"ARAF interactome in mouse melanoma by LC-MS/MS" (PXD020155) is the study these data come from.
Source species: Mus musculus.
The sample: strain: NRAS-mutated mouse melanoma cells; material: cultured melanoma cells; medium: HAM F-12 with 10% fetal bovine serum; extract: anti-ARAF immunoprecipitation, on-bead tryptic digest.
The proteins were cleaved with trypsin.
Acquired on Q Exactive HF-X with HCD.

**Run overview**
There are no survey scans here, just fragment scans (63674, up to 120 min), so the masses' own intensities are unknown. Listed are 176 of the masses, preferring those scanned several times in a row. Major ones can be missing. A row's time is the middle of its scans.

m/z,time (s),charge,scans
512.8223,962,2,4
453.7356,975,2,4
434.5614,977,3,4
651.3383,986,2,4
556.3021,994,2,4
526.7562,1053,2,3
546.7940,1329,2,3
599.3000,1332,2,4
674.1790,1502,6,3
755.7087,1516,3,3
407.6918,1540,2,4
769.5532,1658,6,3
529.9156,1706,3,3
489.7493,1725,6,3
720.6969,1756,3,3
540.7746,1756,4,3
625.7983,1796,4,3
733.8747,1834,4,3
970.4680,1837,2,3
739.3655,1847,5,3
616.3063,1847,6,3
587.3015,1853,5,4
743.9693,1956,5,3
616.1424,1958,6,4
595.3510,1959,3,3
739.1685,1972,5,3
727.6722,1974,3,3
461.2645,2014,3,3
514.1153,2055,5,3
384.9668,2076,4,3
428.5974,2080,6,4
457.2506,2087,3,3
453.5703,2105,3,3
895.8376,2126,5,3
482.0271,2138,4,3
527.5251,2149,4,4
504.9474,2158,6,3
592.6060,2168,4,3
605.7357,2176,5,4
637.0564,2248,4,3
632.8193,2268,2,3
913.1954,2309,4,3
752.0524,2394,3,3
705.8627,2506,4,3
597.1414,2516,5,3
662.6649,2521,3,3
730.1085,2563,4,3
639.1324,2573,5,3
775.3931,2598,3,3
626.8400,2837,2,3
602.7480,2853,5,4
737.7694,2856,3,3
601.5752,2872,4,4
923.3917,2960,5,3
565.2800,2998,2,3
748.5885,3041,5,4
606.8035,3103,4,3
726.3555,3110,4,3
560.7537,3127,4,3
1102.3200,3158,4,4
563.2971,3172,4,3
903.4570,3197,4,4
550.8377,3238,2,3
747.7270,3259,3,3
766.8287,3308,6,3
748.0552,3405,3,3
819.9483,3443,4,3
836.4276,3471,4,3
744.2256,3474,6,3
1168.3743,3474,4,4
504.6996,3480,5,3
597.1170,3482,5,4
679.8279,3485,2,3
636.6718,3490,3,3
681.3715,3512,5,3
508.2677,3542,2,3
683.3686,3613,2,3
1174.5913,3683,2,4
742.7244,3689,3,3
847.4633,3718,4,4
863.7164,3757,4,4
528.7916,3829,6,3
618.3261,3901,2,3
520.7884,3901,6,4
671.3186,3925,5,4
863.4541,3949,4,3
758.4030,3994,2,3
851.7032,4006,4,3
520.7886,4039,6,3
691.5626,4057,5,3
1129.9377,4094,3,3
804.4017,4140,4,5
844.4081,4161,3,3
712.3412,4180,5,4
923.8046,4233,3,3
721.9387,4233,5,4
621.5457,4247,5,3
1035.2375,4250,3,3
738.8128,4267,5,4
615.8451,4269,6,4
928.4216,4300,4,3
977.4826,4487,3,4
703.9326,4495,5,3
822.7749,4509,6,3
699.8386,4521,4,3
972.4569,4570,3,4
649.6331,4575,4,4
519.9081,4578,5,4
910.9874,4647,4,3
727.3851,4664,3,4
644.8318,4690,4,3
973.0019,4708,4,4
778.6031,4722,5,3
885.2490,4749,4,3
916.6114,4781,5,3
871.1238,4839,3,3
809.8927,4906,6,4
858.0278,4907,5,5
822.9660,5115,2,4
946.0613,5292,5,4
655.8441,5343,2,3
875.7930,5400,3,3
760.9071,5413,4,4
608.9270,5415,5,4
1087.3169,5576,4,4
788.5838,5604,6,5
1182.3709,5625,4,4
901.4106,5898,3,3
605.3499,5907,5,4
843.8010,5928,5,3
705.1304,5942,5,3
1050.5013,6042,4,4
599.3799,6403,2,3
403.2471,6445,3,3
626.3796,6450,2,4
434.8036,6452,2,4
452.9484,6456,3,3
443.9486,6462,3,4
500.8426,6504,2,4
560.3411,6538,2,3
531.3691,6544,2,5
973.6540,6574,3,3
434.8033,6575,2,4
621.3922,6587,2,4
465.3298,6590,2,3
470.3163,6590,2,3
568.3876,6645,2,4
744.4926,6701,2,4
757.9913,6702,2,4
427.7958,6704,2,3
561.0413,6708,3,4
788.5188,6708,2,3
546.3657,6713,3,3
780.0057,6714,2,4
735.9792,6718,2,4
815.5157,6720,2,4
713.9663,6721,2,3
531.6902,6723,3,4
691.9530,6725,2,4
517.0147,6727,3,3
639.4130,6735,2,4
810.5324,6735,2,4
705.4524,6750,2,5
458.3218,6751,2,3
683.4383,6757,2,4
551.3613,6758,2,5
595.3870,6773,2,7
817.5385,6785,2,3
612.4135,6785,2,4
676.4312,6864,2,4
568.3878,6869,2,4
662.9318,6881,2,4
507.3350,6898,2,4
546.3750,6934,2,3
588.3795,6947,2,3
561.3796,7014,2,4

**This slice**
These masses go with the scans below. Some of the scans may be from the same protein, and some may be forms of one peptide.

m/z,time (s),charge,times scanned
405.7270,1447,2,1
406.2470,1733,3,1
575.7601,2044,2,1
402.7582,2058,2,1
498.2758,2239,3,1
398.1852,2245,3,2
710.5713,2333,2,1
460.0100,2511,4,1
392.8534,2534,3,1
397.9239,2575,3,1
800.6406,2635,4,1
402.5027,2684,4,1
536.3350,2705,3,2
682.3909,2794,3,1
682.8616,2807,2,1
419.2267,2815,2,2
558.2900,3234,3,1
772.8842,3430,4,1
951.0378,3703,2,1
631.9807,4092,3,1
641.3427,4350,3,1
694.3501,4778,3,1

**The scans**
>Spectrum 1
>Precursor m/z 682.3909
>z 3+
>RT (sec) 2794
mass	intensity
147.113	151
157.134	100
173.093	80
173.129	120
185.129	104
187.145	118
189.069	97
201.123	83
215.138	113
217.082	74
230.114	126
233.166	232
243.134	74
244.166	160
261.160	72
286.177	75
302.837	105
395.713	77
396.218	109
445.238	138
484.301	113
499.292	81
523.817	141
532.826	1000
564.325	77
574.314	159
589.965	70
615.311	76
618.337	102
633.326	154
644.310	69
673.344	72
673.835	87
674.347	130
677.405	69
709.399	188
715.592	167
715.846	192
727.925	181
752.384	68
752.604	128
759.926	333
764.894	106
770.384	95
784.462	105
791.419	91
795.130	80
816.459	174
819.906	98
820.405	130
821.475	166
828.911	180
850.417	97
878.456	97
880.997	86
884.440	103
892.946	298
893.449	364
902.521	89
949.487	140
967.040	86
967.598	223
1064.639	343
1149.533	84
Peptide call: LATQLTGPVM(ox)PIRNVYKK - probable
Matched peaks:
y1+	147.113
y12++	709.399
y13++	759.926
y14++	816.459
b2+	185.129
b3+	286.177
y9-NH3++	574.314
y12-CH4SO++	677.405
y13-CH4SO++	727.925
b4-H2O+	396.218
a2+	157.134

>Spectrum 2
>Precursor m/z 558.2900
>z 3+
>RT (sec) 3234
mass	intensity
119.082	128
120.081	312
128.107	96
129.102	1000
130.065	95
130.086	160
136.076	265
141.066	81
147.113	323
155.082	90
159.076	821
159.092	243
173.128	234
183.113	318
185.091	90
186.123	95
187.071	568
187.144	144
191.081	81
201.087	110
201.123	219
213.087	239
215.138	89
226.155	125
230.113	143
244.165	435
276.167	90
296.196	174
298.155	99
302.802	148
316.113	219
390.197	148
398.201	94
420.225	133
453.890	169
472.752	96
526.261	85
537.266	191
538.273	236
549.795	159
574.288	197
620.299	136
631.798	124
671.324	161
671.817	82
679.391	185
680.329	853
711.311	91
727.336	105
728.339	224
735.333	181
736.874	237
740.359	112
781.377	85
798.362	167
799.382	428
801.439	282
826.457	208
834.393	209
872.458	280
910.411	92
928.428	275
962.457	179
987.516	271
Peptide call: VTLPDGKQVDAESWK - confident
Matched peaks:
y1+	147.113
y3+	420.225
y5+	620.299
y6+	735.333
y7+	834.393
y8+	962.457
y10++	574.288
y11++	631.798
y12++	680.329
y12+++	453.890
y13++	736.874
b2+	201.123
y1-H2O+	129.102
y1-NH3+	130.086
y9-NH3++	537.266
y12-H2O++	671.324
y12-NH3++	671.817
b2-H2O+	183.113
b3-H2O+	296.196
a2+	173.128
DAE internal	316.113
PDGK internal	398.201
PDGKQ internal	526.261
W immonium	159.092

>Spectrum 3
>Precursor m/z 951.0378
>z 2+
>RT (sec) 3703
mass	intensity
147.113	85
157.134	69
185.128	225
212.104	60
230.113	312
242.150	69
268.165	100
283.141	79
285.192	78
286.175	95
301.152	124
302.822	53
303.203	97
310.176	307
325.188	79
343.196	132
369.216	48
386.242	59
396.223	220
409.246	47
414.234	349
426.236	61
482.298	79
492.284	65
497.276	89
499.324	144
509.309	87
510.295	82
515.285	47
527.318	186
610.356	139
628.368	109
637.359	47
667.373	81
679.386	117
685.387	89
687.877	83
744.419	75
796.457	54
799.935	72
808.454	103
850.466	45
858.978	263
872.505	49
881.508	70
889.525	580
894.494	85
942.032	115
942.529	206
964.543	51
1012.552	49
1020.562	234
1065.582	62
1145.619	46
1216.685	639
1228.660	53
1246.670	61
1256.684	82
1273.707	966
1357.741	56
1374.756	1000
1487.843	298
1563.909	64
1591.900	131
Relative to scan 1, the neutral mass is about 144.09 Da lighter. Shared peaks include that scan's b2+, b3+ and y1+. Moved by the same mass, divided by the ion's charge: scan 1's y12++ to 637.359 (y11++ here), y13++ to 687.877 (y12++ here), y14++ to 744.419 (y13++ here).
Peptide call: LATQLTGPVMPIRNVYK - confident
Matched peaks:
y1+	147.113
y2+	310.176
y3+	409.246
y5+	679.386
y7+	889.525
y8+	1020.562
y10+	1216.685
y11+	1273.707
y11++	637.359
y12+	1374.756
y12++	687.877
y13+	1487.843
y13++	744.419
y14++	808.454
y15++	858.978
y16++	894.494
b2+	185.128
b3+	286.175
b4+	414.234
b5+	527.318
b6+	628.368
b7+	685.387
b9+	881.508
b10+	1012.552
b15+	1591.900
b15++	796.457
y7-NH3+	872.505
y11-NH3+	1256.684
y12-NH3+	1357.741
y14-NH3++	799.935
y15-NH3++	850.466
b3-H2O+	268.165
b4-H2O+	396.223
b5-H2O+	509.309
b5-NH3+	510.295
b6-H2O+	610.356
b7-H2O+	667.373
a2+	157.134
a4+	386.242
a5+	499.324
a15+	1563.909
parent-H2O++	942.032
parent-NH3++	942.529
TQ-H2O internal	212.104
TQ internal	230.113
QL internal	242.150
ATQ-H2O internal	283.141
ATQ internal	301.152
TQL-H2O internal	325.188
TQL internal	343.196
LTGP internal	369.216

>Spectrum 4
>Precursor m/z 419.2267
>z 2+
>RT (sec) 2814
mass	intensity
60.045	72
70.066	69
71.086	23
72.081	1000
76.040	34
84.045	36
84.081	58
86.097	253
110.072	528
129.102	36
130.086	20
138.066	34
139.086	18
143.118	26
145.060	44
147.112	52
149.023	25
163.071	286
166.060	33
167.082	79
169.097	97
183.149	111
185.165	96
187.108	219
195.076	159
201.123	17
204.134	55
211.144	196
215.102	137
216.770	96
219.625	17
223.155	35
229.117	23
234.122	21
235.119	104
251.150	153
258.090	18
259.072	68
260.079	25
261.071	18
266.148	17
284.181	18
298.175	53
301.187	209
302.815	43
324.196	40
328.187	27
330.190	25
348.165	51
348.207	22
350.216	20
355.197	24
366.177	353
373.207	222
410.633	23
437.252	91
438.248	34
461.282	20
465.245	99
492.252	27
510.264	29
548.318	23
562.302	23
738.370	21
Peptide call: VDLHPLSG - confident
Matched peaks:
y1+	76.040
y2+	163.071
y4+	373.207
y5+	510.264
b2+	215.102
b3+	328.187
b4+	465.245
b5+	562.302
y2-H2O+	145.060
y4-H2O+	355.197
y5-H2O+	492.252
a2+	187.108
a4+	437.252
PL-CO internal	183.149
LS internal	201.123
PL internal	211.144
LH-CO internal	223.155
DL internal	229.117
HP internal	235.119
LH internal	251.150
PLS internal	298.175
DLH internal	366.177
S immonium	60.045
P immonium	70.066
V immonium	72.081
L/I immonium	86.097
H immonium	110.072

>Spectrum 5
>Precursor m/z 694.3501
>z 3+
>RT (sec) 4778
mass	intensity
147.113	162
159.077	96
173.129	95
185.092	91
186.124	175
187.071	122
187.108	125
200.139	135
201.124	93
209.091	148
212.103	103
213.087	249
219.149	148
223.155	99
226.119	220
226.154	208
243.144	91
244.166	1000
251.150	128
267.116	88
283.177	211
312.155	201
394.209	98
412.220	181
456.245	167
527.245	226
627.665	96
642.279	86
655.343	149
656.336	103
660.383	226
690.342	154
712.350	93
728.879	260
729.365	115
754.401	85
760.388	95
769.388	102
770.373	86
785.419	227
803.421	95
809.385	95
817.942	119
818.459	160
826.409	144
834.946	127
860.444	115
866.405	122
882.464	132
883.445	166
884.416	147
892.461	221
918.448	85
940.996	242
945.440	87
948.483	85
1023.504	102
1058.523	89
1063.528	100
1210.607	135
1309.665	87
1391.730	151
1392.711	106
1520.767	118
Peptide call: ADMETLQRIYGISFPDPK - confident
Matched peaks:
y1+	147.113
y2+	244.166
y4+	456.245
y6+	690.342
y7+	803.421
y8+	860.444
y9+	1023.504
y14++	817.942
y15++	882.464
b2+	187.071
b8+	945.440
b9+	1058.523
y2-H2O+	226.154
y7-H2O+	785.419
a2+	159.077

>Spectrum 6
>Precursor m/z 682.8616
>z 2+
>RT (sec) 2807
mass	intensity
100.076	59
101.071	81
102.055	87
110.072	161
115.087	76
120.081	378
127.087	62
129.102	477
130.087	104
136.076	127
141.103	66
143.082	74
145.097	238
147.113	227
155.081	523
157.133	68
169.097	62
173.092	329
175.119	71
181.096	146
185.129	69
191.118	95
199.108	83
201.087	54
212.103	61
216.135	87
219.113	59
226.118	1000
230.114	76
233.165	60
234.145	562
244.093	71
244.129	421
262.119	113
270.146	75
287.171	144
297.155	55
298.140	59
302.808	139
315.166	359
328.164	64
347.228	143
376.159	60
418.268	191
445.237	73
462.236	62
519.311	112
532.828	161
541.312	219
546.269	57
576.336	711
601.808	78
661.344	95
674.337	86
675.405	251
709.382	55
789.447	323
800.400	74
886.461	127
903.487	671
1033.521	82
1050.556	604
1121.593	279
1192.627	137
Peptide call: ATAAFNNVGTAISK - confident
Matched peaks:
y1+	147.113
y2+	234.145
y3+	347.228
y4+	418.268
y5+	519.311
y6+	576.336
y7+	675.405
y8+	789.447
y9+	903.487
y10+	1050.556
y11+	1121.593
y12+	1192.627
b2+	173.092
b3+	244.129
b4+	315.166
b5+	462.236
y1-H2O+	129.102
y1-NH3+	130.087
y9-NH3+	886.461
y10-NH3+	1033.521
b2-H2O+	155.081
b3-H2O+	226.118
b4-H2O+	297.155
a2+	145.097
a3+	216.135
a4+	287.171
AA-CO internal	115.087
AA internal	143.082
AI-CO internal	157.133
AI internal	185.129
AF-CO internal	191.118
GTA-H2O internal	212.103
AF internal	219.113
GTA internal	230.114
FN internal	262.119
NNV internal	328.164
FNN internal	376.159
F immonium	120.081

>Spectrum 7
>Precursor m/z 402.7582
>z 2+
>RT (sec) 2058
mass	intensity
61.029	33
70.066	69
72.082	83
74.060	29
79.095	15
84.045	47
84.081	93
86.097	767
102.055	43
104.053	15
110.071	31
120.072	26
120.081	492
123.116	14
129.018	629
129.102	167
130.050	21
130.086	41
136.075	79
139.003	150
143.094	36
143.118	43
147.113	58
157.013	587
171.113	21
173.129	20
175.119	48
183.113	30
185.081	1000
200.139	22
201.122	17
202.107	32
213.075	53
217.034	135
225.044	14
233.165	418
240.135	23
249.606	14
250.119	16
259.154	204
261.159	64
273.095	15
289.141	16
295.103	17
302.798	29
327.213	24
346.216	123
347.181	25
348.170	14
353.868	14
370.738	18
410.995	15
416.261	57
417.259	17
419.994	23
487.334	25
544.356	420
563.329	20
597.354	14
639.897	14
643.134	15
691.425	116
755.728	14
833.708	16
Peptide call: LFGIRAK - probable
Matched peaks:
y1+	147.113
y4+	487.334
y5+	544.356
y6+	691.425
y6++	346.216
b2+	261.159
y1-H2O+	129.102
y1-NH3+	130.086
y2-H2O+	200.139
y2-NH3+	201.122
a2+	233.165
GIR internal	327.213
K-NH3 immonium	84.081
L/I immonium	86.097
F immonium	120.081

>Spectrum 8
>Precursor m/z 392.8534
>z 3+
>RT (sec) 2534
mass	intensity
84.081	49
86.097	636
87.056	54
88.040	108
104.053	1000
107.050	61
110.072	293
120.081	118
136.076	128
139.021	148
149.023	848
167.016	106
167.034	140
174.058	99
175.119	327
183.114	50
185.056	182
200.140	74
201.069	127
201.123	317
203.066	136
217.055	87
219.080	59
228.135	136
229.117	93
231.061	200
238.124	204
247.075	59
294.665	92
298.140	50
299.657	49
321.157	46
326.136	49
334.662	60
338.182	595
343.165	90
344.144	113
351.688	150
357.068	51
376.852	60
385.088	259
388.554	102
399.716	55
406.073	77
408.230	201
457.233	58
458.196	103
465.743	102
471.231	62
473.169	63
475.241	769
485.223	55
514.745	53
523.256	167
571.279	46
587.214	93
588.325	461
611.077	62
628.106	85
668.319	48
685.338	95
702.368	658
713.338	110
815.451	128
Peptide call: MDDLNLHYR - confident
Matched peaks:
y1+	175.119
y2+	338.182
y3+	475.241
y3++	238.124
y4+	588.325
y4++	294.665
y5+	702.368
y5++	351.688
y6+	815.451
y6++	408.230
y7++	465.743
y8++	523.256
b2+	247.075
y2-NH3+	321.157
y5-NH3+	685.338
y6-NH3++	399.716
y7-NH3++	457.233
y8-NH3++	514.745
a2+	219.080
LN-CO internal	200.140
DL-CO internal	201.123
DD-CO internal	203.066
LN internal	228.135
DL internal	229.117
DD internal	231.061
DDL internal	344.144
L/I immonium	86.097
N immonium	87.056
D immonium	88.040
M immonium	104.053
H immonium	110.072
Y immonium	136.076

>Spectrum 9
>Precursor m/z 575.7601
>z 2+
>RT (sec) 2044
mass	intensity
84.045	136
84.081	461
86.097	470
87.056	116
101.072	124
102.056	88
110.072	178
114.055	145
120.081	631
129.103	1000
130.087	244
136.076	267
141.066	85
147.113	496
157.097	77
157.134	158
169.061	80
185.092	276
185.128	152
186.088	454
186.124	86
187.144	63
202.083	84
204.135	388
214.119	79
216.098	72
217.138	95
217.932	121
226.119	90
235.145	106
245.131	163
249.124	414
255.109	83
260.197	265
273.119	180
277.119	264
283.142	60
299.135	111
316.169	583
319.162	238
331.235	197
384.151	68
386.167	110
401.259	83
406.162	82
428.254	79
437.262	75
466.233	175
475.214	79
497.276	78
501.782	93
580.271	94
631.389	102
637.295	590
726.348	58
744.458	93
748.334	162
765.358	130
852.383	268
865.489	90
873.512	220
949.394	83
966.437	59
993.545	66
Peptide call: (ac)-AANSQGNFDGK - confident
Matched peaks:
y1+	147.113
y2+	204.135
y3+	319.162
y4+	466.233
y5+	580.271
y6+	637.295
y7+	765.358
y8+	852.383
y9+	966.437
b1+	114.055
b2+	185.092
b3+	299.135
b4+	386.167
y1-H2O+	129.103
y1-NH3+	130.087
y2-H2O+	186.124
y7-NH3+	748.334
y9-NH3+	949.394
a2+	157.097
ANS-H2O internal	255.109
ANS internal	273.119
Q-NH3 immonium	84.045
K-NH3 immonium	84.081
N immonium	87.056
Q immonium	101.072
F immonium	120.081

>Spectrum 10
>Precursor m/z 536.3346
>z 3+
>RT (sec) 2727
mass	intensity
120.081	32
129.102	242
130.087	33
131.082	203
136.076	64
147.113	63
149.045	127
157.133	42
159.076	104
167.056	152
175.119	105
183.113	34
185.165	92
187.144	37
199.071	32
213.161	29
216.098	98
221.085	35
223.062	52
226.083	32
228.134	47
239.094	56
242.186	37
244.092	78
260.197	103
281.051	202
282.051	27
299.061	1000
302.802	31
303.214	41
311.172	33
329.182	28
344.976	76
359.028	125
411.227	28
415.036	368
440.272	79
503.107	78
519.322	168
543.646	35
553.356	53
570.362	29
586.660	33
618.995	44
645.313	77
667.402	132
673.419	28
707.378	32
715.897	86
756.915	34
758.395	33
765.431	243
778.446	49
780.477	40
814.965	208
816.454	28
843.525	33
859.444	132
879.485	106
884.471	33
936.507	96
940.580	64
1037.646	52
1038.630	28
Peptide call: LKQSLPPGLAVKDLK - probable
Matched peaks:
y1+	147.113
y2+	260.197
y6+	673.419
y8+	843.525
y9+	940.580
y10+	1037.646
y10++	519.322
b2+	242.186
b5+	570.362
y1-H2O+	129.102
y1-NH3+	130.087

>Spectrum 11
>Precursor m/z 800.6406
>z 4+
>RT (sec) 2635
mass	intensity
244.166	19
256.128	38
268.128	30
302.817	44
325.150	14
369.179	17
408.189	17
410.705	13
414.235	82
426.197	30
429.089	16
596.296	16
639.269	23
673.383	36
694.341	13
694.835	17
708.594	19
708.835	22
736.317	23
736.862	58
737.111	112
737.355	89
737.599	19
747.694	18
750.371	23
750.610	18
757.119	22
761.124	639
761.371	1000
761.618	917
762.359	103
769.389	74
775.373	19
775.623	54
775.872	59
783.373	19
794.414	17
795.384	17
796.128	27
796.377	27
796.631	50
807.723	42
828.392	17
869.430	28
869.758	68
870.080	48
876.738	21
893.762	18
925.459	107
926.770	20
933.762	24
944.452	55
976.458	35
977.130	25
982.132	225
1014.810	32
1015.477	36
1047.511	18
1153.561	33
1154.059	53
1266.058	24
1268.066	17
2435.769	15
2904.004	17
Peptide call: unidentified

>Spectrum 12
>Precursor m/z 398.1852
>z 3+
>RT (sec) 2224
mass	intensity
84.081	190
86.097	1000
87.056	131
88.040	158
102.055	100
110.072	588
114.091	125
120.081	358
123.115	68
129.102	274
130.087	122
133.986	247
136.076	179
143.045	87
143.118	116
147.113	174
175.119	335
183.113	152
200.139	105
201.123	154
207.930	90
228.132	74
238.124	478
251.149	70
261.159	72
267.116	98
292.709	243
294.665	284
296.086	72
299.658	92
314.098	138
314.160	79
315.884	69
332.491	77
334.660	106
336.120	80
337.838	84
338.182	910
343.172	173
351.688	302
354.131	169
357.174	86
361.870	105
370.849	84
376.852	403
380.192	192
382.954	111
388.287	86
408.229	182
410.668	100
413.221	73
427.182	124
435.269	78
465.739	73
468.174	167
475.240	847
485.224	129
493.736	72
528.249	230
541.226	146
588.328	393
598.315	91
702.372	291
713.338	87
Relative to scan 8, the neutral mass is about 16.00 Da heavier. Recurring here: that scan's y3+, y3++, y4+, y4++, y5+, y5++, y6++ and y7++.
Peptide call: M(ox)DDLNLHYR - confident
Matched peaks:
y1+	175.119
y2+	338.182
y3+	475.240
y3++	238.124
y4+	588.328
y4++	294.665
y5+	702.372
y5++	351.688
y6++	408.229
y7++	465.739
y5-NH3++	343.172
b3-CH4SO+	314.098
b4-CH4SO+	427.182
b5-CH4SO+	541.226
parent-CH4SO+++	376.852
LN-CO internal	200.139
LN internal	228.132
LH internal	251.149
L/I immonium	86.097
N immonium	87.056
D immonium	88.040
H immonium	110.072
Y immonium	136.076

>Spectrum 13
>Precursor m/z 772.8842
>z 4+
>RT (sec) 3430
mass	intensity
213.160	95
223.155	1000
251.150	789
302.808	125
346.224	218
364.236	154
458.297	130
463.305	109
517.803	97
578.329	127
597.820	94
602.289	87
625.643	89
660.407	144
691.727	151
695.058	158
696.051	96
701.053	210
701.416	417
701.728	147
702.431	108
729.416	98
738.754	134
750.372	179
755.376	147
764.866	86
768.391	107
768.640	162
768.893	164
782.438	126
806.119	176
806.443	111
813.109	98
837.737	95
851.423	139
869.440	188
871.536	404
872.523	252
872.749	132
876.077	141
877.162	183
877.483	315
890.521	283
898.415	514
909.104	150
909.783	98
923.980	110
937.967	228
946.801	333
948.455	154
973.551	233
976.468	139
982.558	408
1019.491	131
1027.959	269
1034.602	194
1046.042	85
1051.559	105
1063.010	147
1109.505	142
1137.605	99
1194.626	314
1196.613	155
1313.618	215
Peptide call: HILVDGDTLSYHGNSGEVGCYVASRPLTK - confident
Matched peaks:
y4+	458.297
y8+	871.536
y9+	1034.602
y9++	517.803
y10+	1137.605
y11+	1194.626
y11++	597.820
y17++	869.440
y18++	937.967
y18+++	625.643
y19++	1019.491
y20++	1063.010
y24+++	837.737
y25++	1313.618
y25+++	876.077
y26+++	909.104
y27+++	946.801
b2+	251.150
b3+	364.236
b4+	463.305
b5+	578.329
b7+	750.372
b8+	851.423
b10+	1051.559
b17++	898.415
b19++	976.468
b20++	1027.959
b21++	1109.505
b3-H2O+	346.224
b11-H2O+	1196.613
a2+	223.155
parent-H2O++++	768.391
parent-NH3++++	768.640
LV internal	213.160
parent-NH3++++ isotope	768.893

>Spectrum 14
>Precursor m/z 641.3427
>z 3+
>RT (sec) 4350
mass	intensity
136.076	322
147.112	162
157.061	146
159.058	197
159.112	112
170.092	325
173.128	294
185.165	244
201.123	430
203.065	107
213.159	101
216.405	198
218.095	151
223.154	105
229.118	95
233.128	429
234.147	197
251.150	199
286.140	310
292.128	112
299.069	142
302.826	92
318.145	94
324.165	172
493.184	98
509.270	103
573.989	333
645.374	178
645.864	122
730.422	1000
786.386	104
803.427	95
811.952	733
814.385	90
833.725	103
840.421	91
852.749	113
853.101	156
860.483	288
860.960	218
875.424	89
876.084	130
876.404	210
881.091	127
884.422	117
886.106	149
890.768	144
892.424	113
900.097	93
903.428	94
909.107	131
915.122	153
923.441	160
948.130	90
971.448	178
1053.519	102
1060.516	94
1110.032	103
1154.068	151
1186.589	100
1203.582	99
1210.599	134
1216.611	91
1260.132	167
Peptide call: SDPYGIIRVGNQIFQSK - probable
Matched peaks:
y1+	147.112
y2+	234.147
y4+	509.270
y11++	645.374
y13++	730.422
y14++	811.952
y15++	860.483
y15+++	573.989
b2+	203.065
y14-NH3++	803.427
PYG internal	318.145
Y immonium	136.076

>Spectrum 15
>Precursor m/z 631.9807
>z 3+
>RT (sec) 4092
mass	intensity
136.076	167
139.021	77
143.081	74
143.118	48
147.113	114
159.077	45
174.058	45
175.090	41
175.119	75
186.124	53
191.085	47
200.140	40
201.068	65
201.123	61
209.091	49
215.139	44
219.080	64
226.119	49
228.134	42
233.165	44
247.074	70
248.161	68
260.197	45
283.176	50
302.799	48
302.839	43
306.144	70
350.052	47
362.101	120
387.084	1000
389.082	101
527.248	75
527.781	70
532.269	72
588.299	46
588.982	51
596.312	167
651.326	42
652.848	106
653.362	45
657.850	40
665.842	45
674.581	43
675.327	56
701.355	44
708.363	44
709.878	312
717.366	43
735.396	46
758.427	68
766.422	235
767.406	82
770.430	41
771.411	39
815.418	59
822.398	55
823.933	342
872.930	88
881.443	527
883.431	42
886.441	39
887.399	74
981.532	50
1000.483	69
Peptide call: MDDLNLHYRFLNWR picked at isotope +1 - confident
Matched peaks:
y1+	175.119
y5+	735.396
y7++	527.781
y8++	596.312
y9++	652.848
y10++	709.878
y11++	766.422
y12++	823.933
y13++	881.443
b2+	247.074
b3+	362.101
y10-NH3++	701.355
y12-NH3++	815.418
y13-NH3++	872.930
a2+	219.080
LN-CO internal	200.140
LN internal	228.134
Y immonium	136.076

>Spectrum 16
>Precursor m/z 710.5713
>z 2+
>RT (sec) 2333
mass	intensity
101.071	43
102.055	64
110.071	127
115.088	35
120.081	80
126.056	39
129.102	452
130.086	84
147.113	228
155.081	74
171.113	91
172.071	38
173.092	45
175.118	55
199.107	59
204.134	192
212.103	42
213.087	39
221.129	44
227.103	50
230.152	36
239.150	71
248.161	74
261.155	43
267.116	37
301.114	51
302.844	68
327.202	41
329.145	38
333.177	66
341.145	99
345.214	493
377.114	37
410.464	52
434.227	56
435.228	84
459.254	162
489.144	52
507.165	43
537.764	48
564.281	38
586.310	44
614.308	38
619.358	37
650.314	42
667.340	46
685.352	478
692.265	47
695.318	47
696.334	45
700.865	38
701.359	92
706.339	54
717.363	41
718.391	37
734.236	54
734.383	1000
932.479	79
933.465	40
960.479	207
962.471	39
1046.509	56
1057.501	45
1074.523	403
Peptide call: unassigned
Some peaks fit a peptide that may have been co-isolated: VRYSLDPENPTK (2+, m/z 709.87): y1+ 147.113, y2+ 248.161, y3+ 345.214, y4+ 459.254, b5+ 619.358, y6+ 685.352, b6+ 734.383, b8+ 960.479, b9+ 1074.523

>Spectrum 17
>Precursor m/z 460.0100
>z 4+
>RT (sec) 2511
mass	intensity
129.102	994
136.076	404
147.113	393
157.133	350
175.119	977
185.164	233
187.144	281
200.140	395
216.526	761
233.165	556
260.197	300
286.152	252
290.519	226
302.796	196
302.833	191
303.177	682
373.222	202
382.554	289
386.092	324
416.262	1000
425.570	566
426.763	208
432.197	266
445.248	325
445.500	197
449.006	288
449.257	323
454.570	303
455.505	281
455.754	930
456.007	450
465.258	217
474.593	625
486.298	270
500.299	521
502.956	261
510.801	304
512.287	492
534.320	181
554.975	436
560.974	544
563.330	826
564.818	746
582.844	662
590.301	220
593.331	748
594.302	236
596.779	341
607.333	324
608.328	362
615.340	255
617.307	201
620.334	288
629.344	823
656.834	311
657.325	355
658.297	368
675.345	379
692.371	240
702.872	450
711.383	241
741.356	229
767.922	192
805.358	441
Peptide call: none found

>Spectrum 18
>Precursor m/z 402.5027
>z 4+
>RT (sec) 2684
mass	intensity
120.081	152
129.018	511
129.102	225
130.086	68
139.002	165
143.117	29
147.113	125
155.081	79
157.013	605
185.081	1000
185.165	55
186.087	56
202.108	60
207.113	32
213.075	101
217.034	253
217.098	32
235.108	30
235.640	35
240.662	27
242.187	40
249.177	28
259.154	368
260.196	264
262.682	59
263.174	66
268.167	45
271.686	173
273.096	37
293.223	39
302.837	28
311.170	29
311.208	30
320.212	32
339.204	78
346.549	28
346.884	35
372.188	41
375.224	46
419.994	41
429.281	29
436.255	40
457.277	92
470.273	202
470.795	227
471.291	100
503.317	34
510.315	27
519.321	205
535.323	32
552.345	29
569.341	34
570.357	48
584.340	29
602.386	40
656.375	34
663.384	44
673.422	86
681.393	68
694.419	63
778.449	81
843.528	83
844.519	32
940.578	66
The same neutral mass as scan 10, at another charge. Recurring here: scan 10's b2+, b5+, y1+, y2+, y6+, y8+, y9+ and y10++.
Peptide call: LKQSLPPGLAVKDLK - confident
Matched peaks:
y1+	147.113
y2+	260.196
y3+	375.224
y4+	503.317
y5+	602.386
y6+	673.422
y8+	843.528
y9+	940.578
y9++	470.795
y10++	519.321
y10+++	346.549
b2+	242.187
b4+	457.277
b5+	570.357
y1-H2O+	129.102
y1-NH3+	130.086
y10-H2O++	510.315
b5-H2O+	552.345
a4+	429.281
PGL internal	268.167
PGLA internal	339.204
PPGLA internal	436.255
PPGLAV internal	535.323
y10+++ isotope	346.884

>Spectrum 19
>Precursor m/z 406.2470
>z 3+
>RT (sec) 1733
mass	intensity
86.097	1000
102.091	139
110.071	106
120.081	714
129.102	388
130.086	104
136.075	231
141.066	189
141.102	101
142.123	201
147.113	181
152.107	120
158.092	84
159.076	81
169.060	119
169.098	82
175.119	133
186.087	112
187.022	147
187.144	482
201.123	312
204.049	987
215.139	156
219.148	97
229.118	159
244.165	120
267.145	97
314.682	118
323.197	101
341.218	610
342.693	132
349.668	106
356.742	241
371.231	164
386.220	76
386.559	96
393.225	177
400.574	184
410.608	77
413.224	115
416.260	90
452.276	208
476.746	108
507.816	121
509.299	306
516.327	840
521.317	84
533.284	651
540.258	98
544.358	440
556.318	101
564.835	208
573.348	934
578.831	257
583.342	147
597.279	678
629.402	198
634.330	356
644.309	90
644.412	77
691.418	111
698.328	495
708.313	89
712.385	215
Relative to scan 7, the neutral mass is about 412.22 Da heavier. Recurring here: scan 7's y1+, y5+ and y6+.
Peptide call: ANARLFGIRAK - confident
Matched peaks:
y1+	147.113
y5+	544.358
y6+	691.418
y9++	516.327
y10++	573.348
b2+	186.087
b4+	413.224
y1-H2O+	129.102
y1-NH3+	130.086
y2-NH3+	201.123
y9-NH3++	507.816
y10-NH3++	564.835
b2-NH3+	169.060
b7-H2O+	712.385
a2+	158.092
parent-NH3+++	400.574
L/I immonium	86.097
F immonium	120.081

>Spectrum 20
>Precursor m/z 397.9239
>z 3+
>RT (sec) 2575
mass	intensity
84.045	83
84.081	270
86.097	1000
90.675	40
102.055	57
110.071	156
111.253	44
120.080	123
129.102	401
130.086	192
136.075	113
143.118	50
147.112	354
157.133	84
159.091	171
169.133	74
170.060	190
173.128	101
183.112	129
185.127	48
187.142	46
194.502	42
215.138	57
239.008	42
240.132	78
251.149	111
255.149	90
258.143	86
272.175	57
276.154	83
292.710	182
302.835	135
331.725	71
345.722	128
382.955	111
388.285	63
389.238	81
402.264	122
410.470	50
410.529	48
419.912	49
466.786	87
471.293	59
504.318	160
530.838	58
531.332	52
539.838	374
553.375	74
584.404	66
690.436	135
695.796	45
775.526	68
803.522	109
Peptide call: IALRVLHLEK - probable; else IALRVHLLEK - unlikely
Matched peaks for the first candidate:
y1+	147.112
y2+	276.154
y3+	389.238
y8++	504.318
y9++	539.838
b2+	185.127
b5+	553.375
b7+	803.522
b7++	402.264
y1-H2O+	129.102
y1-NH3+	130.086
y2-H2O+	258.143
y9-H2O++	530.838
a2+	157.133
a7+	775.526
LH internal	251.149
E-H2O immonium	84.045
K-NH3 immonium	84.081
L/I immonium	86.097
E immonium	102.055
H immonium	110.071

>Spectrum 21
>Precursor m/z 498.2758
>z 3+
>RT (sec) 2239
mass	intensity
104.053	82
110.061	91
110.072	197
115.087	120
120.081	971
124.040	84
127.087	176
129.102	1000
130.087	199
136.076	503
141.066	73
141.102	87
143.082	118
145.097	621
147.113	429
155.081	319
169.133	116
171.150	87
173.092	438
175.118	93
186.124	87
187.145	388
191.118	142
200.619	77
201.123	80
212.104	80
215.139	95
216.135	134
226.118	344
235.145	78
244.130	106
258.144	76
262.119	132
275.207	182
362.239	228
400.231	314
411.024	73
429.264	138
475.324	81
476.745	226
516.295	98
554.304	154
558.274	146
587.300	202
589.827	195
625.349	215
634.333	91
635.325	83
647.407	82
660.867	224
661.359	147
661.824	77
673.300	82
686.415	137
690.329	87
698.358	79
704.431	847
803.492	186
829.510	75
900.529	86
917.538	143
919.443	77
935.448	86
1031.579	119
Relative to scan 6, the neutral mass is about 128.10 Da heavier. Recurring here: scan 6's b2+, b3+ and y1+. Moved by the same mass: scan 6's y2+ to 362.239 (y3+ here), y3+ to 475.324 (y4+ here), y5+ to 647.407 (y6+ here), y6+ to 704.431 (y7+ here), y7+ to 803.492 (y8+ here).
Peptide call: ATAAFNNVGTAISKK - confident
Matched peaks:
y1+	147.113
y2+	275.207
y3+	362.239
y4+	475.324
y6+	647.407
y7+	704.431
y8+	803.492
y9+	917.538
y10+	1031.579
y10++	516.295
y11++	589.827
y12++	625.349
y13++	660.867
b2+	173.092
b3+	244.130
b7+	690.329
y1-H2O+	129.102
y1-NH3+	130.087
y7-H2O+	686.415
b2-H2O+	155.081
b3-H2O+	226.118
b7-NH3+	673.300
a2+	145.097
a3+	216.135
AA-CO internal	115.087
AA internal	143.082
IS internal	201.123
VGT internal	258.144
FN internal	262.119
F immonium	120.081

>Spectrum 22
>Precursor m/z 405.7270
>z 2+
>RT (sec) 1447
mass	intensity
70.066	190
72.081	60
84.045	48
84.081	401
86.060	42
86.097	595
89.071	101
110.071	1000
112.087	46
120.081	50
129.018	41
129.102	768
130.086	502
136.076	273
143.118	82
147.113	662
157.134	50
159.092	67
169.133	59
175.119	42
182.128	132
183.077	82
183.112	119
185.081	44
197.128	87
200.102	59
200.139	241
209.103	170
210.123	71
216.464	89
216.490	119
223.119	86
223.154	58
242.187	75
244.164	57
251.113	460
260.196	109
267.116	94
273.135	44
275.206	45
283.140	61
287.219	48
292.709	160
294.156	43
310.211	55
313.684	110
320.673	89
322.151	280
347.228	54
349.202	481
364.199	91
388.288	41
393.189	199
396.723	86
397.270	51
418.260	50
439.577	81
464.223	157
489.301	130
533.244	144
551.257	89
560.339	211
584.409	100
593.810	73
Peptide call: (ac)-AHAAASIK - confident
Matched peaks:
y1+	147.113
y2+	260.196
y3+	347.228
y5+	489.301
y6+	560.339
y7++	349.202
b2+	251.113
b3+	322.151
b4+	393.189
b5+	464.223
b6+	551.257
y1-H2O+	129.102
y1-NH3+	130.086
y2-H2O+	242.187
b6-H2O+	533.244
a1+	86.060
a2+	223.119
a3+	294.156
parent-H2O++	396.723
HA internal	209.103
K-NH3 immonium	84.081
L/I immonium	86.097
H immonium	110.071

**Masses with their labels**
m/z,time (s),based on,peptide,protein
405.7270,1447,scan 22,(ac)-AHAAASIK,a variant or close relative of Ank2
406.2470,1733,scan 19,ANARLFGIRAK,Rpl13
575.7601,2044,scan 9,(ac)-AANSQGNFDGK,Fundc2
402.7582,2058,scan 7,LFGIRAK,Rpl13
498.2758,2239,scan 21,ATAAFNNVGTAISKK,Tpd52l1
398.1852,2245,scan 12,M(ox)DDLNLHYR,Spryd3
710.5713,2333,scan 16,unknown,-
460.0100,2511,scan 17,unknown,-
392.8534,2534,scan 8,MDDLNLHYR,Spryd3
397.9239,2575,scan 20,IALRVLHLEK,Esyt2
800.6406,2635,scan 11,unknown,-
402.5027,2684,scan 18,LKQSLPPGLAVKDLK,Rpl38
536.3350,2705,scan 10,LKQSLPPGLAVKDLK,Rpl38
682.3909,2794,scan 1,LATQLTGPVM(ox)PIRNVYKK,Rpl13
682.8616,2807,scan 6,ATAAFNNVGTAISK,Tpd52l1
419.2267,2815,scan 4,VDLHPLSG,Spryd3
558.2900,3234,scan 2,VTLPDGKQVDAESWK,Tars1
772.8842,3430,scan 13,HILVDGDTLSYHGNSGEVGCYVASRPLTK,Spryd3
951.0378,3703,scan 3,LATQLTGPVMPIRNVYK,Rpl13
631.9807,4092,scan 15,MDDLNLHYRFLNWR picked at isotope +1,Spryd3
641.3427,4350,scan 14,SDPYGIIRVGNQIFQSK,Esyt2
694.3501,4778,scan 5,ADMETLQRIYGISFPDPK,Tars1

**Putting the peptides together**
- Scans 1, 3, 7 and 19: 4 peptides of Large ribosomal subunit protein eL13 (Rpl13, P47963). These scans cover residues 146-163 and 187-197 of its 211 residues.
- Scans 2 and 5: 2 peptides of Threonine--tRNA ligase 1, cytoplasmic (Tars1, Q9D0R2). These scans cover residues 84-98 and 288-305 of its 722 residues.
- Scans 4, 8, 12, 13 and 15: 4 peptides of SPRY domain containing 3 (Spryd3, E9Q9B3). These scans cover residues 15-28, 48-76 and 435-442 of its 442 residues.
- Scans 6 and 21: 2 peptides of Tumor protein D53 (Tpd52l1, O54818). These scans cover residues 110-124 of its 204 residues.
- Scans 14 and 20: 2 peptides of Extended synaptotagmin-2 (Esyt2, Q3TZZ7). These scans cover residues 336-352 and 574-583 of its 845 residues.